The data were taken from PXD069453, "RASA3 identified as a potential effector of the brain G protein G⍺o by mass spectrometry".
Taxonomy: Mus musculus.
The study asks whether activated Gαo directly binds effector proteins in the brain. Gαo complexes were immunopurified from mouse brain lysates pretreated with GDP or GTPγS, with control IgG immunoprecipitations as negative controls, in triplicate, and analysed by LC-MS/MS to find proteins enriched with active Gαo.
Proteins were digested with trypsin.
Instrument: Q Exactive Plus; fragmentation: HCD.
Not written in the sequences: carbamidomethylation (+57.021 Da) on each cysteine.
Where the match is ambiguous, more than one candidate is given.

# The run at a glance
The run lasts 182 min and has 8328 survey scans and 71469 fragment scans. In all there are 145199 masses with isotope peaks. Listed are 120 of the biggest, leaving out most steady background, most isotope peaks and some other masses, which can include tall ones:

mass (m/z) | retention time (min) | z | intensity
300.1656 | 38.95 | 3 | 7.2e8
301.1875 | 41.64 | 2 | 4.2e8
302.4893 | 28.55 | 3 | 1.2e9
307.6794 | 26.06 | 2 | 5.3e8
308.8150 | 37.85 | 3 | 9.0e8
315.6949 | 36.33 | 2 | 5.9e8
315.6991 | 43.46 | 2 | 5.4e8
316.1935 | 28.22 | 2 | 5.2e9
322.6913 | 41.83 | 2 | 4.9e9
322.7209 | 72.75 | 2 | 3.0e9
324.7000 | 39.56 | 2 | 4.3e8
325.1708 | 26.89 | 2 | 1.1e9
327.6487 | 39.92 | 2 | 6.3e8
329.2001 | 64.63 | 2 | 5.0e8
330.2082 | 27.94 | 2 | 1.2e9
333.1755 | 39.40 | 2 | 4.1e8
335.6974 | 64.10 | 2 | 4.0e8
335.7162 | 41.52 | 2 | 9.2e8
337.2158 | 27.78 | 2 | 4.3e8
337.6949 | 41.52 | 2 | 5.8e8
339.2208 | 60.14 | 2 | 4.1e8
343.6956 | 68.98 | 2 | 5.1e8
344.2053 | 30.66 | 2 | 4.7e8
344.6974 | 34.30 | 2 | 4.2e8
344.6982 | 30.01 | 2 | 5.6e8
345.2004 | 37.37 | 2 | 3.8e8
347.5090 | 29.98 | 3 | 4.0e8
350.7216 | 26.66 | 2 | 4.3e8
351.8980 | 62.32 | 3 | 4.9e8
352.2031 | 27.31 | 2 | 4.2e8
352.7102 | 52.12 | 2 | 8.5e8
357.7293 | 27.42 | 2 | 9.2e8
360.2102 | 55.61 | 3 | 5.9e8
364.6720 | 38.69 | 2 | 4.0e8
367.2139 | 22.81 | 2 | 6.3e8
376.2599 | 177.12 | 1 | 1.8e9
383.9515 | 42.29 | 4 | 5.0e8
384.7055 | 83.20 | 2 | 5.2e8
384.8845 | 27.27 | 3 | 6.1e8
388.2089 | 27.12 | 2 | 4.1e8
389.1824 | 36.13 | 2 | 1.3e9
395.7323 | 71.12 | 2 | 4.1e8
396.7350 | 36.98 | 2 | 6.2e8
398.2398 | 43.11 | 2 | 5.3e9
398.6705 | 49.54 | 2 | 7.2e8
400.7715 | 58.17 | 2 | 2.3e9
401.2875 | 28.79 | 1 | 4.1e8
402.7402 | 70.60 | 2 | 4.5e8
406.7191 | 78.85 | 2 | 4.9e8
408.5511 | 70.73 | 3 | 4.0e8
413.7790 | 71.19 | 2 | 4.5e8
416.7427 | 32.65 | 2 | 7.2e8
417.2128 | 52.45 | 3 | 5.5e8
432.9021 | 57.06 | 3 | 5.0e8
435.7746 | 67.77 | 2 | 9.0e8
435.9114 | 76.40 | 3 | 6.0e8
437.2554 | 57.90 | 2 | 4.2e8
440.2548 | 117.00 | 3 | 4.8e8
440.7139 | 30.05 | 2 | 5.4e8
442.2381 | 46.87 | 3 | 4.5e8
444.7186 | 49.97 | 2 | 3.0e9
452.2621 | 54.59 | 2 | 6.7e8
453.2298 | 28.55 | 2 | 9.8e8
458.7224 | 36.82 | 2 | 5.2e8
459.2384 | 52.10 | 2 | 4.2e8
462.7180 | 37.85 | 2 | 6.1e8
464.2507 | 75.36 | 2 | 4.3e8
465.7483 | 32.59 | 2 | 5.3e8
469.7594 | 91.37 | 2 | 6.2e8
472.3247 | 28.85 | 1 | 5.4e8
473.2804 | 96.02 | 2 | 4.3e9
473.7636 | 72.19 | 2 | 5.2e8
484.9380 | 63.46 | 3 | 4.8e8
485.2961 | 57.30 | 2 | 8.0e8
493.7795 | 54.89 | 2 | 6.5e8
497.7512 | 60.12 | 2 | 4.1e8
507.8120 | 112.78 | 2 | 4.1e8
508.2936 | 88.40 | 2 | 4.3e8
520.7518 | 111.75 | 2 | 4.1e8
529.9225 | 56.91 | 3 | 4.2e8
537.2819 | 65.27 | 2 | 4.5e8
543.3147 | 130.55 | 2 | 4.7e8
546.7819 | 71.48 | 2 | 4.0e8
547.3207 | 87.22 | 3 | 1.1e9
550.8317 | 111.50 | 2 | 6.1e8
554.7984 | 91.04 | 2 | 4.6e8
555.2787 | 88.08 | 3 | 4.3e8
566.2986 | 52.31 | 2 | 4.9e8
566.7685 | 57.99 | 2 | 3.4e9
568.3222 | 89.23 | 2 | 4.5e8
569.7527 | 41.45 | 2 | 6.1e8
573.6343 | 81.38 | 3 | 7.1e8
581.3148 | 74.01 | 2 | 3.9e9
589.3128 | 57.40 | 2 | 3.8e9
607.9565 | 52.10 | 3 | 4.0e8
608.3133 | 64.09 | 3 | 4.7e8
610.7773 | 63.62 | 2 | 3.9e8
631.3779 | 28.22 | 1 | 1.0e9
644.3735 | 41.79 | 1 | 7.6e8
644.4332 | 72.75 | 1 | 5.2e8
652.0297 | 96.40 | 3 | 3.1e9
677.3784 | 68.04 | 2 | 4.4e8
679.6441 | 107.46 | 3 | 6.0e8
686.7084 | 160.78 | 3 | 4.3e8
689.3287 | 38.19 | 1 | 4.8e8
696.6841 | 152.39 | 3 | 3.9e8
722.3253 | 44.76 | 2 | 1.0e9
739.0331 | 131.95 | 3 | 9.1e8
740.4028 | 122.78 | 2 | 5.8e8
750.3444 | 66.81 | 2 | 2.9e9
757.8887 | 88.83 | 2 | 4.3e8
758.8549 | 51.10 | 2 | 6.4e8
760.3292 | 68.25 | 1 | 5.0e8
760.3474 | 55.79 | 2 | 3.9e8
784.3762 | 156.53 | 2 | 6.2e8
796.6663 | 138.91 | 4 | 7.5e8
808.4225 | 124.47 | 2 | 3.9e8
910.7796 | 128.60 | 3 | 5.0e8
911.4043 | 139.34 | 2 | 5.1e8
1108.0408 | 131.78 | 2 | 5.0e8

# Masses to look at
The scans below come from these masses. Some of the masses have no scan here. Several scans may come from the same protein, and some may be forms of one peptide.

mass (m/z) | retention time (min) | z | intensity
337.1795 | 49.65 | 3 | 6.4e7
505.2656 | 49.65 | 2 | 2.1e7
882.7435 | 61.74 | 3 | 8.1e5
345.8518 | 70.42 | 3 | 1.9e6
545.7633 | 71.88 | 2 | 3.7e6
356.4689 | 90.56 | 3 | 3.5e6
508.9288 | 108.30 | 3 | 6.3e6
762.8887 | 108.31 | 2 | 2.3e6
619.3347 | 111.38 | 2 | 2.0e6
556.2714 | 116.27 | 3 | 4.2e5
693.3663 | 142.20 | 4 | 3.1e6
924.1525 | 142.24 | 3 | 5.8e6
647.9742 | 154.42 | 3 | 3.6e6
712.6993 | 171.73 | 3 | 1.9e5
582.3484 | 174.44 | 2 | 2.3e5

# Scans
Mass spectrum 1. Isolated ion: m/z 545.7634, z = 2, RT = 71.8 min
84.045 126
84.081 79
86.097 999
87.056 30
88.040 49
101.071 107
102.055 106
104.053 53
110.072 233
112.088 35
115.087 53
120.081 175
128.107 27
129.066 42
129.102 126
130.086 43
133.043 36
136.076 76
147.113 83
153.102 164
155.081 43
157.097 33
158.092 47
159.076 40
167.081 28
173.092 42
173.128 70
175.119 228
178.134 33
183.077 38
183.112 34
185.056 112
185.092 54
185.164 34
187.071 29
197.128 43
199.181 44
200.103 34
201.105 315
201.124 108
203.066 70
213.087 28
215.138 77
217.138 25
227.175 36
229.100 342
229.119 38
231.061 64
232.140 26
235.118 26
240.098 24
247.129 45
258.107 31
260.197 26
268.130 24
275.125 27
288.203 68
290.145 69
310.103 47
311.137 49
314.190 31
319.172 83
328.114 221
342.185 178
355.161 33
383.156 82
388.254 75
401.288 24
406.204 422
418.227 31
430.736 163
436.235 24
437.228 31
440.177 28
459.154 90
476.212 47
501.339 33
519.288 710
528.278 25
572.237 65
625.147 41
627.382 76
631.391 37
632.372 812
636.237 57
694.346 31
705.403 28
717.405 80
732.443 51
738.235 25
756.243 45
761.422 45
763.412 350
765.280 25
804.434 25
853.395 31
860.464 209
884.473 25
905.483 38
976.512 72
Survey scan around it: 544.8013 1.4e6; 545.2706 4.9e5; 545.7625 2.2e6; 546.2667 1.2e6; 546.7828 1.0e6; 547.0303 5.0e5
Call: DDPMLLSSGR
P(correct): 99%
Not ruled out: none close
Protein: Protein-L-isoaspartate(D-aspartate) O-methyltransferase (Pcmt1, P23506)
Fragment ions:
imm. L/I: 86.10
y6: 632.37
y5: 519.29
y4: 406.20
y7: 763.41
PM internal: 229.10
PM-CO internal: 201.11
y1: 175.12
b3: 328.11
y8: 860.46
PML internal: 342.19
y8(2+): 430.74
LS internal: 201.12
b4: 459.15
y3: 319.17
LS-CO internal: 173.13
a2: 203.07
b5: 572.24
b2: 231.06
DP-CO internal: 185.09
imm. M: 104.05
a1: 88.04
y1-NH3: 158.09
b3-H2O: 310.10
LL-CO internal: 199.18
LL internal: 227.18
imm. R-NH3: 112.09
LS-H2O internal: 183.11
DP internal: 213.09
y2: 232.14

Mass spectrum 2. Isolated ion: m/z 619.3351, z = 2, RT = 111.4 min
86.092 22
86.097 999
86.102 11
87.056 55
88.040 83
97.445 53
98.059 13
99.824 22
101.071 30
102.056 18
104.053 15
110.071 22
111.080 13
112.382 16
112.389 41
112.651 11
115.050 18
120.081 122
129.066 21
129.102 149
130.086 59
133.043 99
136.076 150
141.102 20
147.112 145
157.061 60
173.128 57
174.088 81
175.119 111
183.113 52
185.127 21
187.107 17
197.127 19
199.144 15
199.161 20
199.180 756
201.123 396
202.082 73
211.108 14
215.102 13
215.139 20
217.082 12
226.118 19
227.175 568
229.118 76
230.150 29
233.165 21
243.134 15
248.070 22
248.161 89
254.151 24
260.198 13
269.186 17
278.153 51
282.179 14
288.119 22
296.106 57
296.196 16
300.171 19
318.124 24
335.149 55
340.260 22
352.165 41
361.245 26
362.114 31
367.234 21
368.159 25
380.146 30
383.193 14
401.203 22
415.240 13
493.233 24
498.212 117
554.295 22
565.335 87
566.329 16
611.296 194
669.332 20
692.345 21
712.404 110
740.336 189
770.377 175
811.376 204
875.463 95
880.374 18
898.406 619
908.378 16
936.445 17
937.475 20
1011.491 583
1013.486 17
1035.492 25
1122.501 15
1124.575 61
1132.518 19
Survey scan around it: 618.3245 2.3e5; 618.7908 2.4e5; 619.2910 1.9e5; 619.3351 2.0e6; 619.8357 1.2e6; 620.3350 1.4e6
Call: LLLSAELYCR
P(correct): 99%
Not ruled out: none close
Protein: Calmodulin-regulated spectrin-associated protein 3 (Camsap3, Q80VC9) (or a close relative)
Fragment ions:
imm. L/I: 86.10
a2: 199.18
y7: 898.41
y8: 1011.49
b2: 227.18
LS internal: 201.12
y6: 811.38
y4: 611.30
y5: 740.34
imm. Y: 136.08
y3: 498.21
y1: 175.12
imm. C(cam): 133.04
y9: 1124.58
LS-CO internal: 173.13
y2: 335.15
LS-H2O internal: 183.11
y2-NH3: 318.12
b3: 340.26
LSAE internal: 401.20
SAE internal: 288.12
EL-CO internal: 215.14
imm. E: 102.06
EL internal: 243.13

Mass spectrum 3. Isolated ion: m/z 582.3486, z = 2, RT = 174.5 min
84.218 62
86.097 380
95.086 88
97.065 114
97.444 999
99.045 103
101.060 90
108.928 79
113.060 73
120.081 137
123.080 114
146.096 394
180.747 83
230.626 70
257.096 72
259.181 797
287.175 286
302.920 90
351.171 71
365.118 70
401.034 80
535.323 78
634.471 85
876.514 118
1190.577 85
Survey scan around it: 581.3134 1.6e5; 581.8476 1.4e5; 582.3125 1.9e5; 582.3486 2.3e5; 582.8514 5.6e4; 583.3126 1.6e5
Call: no peptide assigned

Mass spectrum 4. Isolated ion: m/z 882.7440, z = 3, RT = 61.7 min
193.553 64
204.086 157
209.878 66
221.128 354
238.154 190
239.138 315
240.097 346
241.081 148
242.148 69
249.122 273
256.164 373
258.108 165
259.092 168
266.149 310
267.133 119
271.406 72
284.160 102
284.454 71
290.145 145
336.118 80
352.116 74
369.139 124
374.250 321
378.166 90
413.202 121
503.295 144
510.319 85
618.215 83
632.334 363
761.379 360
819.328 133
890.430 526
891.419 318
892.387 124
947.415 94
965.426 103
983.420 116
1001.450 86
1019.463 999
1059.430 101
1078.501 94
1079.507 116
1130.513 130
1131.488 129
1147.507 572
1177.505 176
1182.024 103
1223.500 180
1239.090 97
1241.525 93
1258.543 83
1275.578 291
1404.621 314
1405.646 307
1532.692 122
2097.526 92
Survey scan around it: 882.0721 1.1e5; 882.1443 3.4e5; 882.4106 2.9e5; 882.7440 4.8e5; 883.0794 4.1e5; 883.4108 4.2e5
Call: unknown

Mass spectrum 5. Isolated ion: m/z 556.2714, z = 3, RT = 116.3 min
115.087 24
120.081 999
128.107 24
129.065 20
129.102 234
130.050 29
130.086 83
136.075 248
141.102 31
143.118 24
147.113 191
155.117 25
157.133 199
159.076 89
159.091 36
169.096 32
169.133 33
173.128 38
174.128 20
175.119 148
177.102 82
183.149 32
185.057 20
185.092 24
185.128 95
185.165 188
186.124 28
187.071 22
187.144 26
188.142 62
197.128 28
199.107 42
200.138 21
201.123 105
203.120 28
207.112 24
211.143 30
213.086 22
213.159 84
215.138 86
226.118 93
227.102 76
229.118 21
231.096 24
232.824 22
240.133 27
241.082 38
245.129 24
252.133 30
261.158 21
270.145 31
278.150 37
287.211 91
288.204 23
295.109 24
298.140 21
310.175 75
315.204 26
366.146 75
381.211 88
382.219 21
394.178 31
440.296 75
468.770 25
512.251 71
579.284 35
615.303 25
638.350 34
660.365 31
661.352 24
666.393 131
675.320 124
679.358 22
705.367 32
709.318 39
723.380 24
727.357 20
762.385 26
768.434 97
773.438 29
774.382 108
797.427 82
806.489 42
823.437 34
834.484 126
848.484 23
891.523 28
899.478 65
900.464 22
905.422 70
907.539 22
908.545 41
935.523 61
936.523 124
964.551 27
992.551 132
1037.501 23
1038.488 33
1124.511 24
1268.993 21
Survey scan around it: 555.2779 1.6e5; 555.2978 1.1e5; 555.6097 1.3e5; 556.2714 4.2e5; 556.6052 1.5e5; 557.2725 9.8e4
Call: EKGVNSFMVYMAYK
P(correct): 99%
Not ruled out: none close
Protein: Dihydropyrimidinase-related protein 3 (Dpysl3, Q62188)
Fragment ions:
imm. F: 120.08
imm. Y: 136.08
y1-H2O: 129.10
y1: 147.11
y5: 675.32
y6: 774.38
y3: 381.21
y1-NH3: 130.09
y2: 310.18
SFM internal: 366.15
y4: 512.25
y7: 905.42
b4-NH3(2+): 199.11
MVY internal: 394.18
b2-H2O: 240.13
b7: 762.39
b6: 615.30
b3-NH3: 298.14

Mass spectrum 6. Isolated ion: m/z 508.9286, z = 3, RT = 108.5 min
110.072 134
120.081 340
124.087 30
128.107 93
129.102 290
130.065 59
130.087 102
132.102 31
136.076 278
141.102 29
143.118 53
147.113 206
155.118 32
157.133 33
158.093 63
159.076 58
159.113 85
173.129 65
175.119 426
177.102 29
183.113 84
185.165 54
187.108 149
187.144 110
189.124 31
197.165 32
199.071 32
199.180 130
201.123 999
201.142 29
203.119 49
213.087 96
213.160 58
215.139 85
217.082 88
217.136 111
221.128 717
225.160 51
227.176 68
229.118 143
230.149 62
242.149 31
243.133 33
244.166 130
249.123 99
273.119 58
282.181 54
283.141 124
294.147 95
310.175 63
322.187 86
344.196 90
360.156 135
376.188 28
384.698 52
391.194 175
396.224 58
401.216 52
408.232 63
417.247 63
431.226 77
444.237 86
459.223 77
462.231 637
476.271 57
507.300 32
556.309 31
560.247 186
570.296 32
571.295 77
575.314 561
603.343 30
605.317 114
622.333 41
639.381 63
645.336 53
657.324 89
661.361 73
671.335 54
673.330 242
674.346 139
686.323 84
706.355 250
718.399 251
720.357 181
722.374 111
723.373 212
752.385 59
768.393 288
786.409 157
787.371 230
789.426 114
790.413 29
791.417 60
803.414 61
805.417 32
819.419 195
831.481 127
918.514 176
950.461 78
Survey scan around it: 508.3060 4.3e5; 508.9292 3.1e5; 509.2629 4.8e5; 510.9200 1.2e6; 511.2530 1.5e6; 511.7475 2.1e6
Call: TDKVFEVMLATDR
P(correct): 99%
Not ruled out: none close
Protein: Protein-L-isoaspartate(D-aspartate) O-methyltransferase (Pcmt1, P23506)
Fragment ions:
y4: 462.23
y5: 575.31
y1: 175.12
imm. F: 120.08
y6: 706.36
b7: 819.42
b6: 720.36
y3: 391.19
EVM internal: 360.16
b2: 217.08
b4: 444.24
b8: 950.46
y8-NH3(2+): 459.22
y1-NH3: 158.09
y2-NH3: 273.12
b7-H2O(2+): 401.22
b2-H2O: 199.07
y7: 805.42
VFE internal: 376.19

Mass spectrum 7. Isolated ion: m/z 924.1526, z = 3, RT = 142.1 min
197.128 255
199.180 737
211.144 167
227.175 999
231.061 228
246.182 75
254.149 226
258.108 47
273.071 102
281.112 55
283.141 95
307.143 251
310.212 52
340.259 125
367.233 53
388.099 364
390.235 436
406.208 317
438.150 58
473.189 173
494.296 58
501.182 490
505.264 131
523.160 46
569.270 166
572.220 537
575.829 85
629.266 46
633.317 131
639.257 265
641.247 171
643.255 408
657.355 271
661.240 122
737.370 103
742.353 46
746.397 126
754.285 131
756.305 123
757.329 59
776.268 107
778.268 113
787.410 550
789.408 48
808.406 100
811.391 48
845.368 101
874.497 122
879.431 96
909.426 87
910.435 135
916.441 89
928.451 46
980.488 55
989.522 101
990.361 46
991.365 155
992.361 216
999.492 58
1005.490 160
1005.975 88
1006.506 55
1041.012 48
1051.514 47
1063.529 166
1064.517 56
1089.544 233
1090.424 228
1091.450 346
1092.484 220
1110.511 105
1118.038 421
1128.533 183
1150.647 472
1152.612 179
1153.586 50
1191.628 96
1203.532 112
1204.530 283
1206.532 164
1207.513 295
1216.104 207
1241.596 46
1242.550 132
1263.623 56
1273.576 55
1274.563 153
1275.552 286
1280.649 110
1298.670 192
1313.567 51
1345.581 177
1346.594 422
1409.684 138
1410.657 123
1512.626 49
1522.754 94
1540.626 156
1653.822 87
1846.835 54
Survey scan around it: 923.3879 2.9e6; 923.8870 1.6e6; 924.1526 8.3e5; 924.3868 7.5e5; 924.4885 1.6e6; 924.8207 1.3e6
Call: LILPVGPAGGNQMLEQYDKLQDGSVK
P(correct): 99%
Not ruled out: none close
Protein: Protein-L-isoaspartate(D-aspartate) O-methyltransferase (Pcmt1, P23506)
Fragment ions:
b2: 227.18
a2: 199.18
y4: 390.24
y21(2+): 1118.04
y20(2+): 1089.54
PVG internal: 254.15
y23(2+): 1216.10
y10: 1152.61
y18(2+): 1005.49
y12: 1409.68
y5: 505.26
y6: 633.32
y7: 746.40
b3: 340.26
y8: 874.50
y11: 1280.65
y9: 989.52
GPAG internal: 283.14
y13: 1522.75
y14: 1653.82
y2: 246.18
y11-NH3: 1263.62
LPVG internal: 367.23
LPV internal: 310.21
y19(2+): 1041.01

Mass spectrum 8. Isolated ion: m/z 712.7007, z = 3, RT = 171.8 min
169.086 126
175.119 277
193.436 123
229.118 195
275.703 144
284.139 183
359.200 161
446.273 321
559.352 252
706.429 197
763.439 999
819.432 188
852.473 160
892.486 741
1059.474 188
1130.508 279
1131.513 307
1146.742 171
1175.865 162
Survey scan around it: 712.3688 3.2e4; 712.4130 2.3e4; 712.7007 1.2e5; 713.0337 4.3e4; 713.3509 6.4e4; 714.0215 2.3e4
Call: VEMREDALDALEGFLASLR via the M+1 peak
P(correct): 99%
Not ruled out: none close
Protein: Nesprin-2 (Syne2, Q6ZWQ0)
Fragment ions:
y7: 763.44
y8: 892.49
y4: 446.27
b10 isotope: 1131.51
b10: 1130.51
y1: 175.12
y5: 559.35
y6: 706.43
b2: 229.12
b9: 1059.47

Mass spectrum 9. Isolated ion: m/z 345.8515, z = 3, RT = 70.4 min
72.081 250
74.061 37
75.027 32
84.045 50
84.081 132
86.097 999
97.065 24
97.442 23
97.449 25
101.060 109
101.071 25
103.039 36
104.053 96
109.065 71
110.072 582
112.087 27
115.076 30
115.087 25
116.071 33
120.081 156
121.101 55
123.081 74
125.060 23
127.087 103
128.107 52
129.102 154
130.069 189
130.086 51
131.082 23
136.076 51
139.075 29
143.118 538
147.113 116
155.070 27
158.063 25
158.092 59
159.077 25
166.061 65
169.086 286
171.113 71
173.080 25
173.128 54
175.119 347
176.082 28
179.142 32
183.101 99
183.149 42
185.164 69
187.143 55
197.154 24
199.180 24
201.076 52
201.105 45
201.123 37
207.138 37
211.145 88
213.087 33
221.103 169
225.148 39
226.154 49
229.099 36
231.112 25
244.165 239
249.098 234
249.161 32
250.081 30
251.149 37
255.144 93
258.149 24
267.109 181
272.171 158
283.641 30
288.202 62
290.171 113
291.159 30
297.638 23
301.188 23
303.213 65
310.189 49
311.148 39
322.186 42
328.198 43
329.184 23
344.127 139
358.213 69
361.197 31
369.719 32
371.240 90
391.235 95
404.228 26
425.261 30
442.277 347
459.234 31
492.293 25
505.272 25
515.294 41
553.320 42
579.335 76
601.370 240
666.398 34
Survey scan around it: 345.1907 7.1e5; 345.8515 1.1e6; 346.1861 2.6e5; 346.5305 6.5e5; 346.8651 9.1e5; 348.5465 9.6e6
Call: (+26)-MADLHAVPR
P(correct): 90%
Not ruled out: none close
Protein: Dihydropyrimidinase-related protein 3 (Dpysl3, Q62188)
Fragment ions:
imm. L/I: 86.10
imm. H: 110.07
AV-CO internal: 143.12
y4: 442.28
y1: 175.12
imm. V: 72.08
a1: 130.07
y2: 272.17
b3: 344.13
y5(2+): 290.17
imm. M: 104.05
y2-NH3: 255.14
y3: 371.24
y5: 579.34
AV internal: 171.11
y1-NH3: 158.09
a2: 201.11
LHA internal: 322.19
LH internal: 251.15
b2: 229.10
imm. R-NH3: 112.09
y7(2+): 404.23
b1: 158.06
b5(2+): 297.64

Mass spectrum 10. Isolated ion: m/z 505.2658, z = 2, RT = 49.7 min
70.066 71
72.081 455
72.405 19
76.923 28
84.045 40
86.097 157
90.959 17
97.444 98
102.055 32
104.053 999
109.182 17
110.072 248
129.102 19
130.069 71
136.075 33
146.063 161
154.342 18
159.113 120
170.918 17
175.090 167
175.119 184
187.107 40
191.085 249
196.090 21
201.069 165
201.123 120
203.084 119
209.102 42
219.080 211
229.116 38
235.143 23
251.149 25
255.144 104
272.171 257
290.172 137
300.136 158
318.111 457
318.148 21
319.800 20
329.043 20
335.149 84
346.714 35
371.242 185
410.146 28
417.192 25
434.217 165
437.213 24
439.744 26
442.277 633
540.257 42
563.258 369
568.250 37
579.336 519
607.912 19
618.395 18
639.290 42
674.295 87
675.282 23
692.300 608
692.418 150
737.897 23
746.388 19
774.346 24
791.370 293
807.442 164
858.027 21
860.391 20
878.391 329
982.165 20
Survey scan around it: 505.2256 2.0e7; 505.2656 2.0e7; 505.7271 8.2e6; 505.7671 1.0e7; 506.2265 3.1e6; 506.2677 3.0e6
Compared with scan 9, this peptide measures about 26.02 Da lighter. Shared peaks include scan 9's y1, y2, y3, y4, y5 and y5(2+). Shifted by that mass: that scan's b2 to 203.08, b3 to 318.11.
Call: MADLHAVPR
P(correct): 99%
Not ruled out: none close
Protein: Dihydropyrimidinase-related protein 3 (Dpysl3, Q62188)
Fragment ions:
imm. M: 104.05
y4: 442.28
y5: 579.34
b3: 318.11
imm. V: 72.08
y2: 272.17
imm. H: 110.07
y3: 371.24
y1: 175.12
a2: 175.09
y7: 807.44
imm. L/I: 86.10
y6: 692.42
y5(2+): 290.17
DL-CO internal: 201.12
b2: 203.08
y2-NH3: 255.14
imm. P: 70.07
b6: 639.29
HA internal: 209.10
a5: 540.26
DL internal: 229.12
b5: 568.25
y6(2+): 346.71
y8(2+): 439.74
LH internal: 251.15
ADLH internal: 437.21

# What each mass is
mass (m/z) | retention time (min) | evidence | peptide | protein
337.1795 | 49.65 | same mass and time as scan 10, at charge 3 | MADLHAVPR | Dpysl3
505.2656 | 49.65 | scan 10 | MADLHAVPR | Dpysl3
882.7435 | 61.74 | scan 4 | unassigned | -
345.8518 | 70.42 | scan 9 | (+26)-MADLHAVPR | Dpysl3
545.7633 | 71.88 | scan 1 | DDPMLLSSGR | Pcmt1
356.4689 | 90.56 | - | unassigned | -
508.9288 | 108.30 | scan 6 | TDKVFEVMLATDR | Pcmt1
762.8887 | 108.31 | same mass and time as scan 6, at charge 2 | TDKVFEVMLATDR | Pcmt1
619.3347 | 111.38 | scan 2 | LLLSAELYCR | Camsap3 (or a close relative)
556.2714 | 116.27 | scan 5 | EKGVNSFMVYMAYK | Dpysl3
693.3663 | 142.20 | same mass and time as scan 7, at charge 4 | LILPVGPAGGNQMLEQYDKLQDGSVK | Pcmt1
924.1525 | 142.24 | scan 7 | LILPVGPAGGNQMLEQYDKLQDGSVK | Pcmt1
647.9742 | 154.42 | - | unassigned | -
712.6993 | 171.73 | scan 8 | VEMREDALDALEGFLASLR via the M+1 peak | Syne2
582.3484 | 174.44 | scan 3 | unassigned | -

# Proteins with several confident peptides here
- Scans 1, 6 and 7: 3 peptides of Protein-L-isoaspartate(D-aspartate) O-methyltransferase (Pcmt1, P23506). These scans cover residues 25-37, 126-135 and 179-204 of its 227 residues.
- Scans 5, 9 and 10: 2 peptides of Dihydropyrimidinase-related protein 3 (Dpysl3, Q62188). These scans cover residues 158-171 and 488-496 of its 570 residues.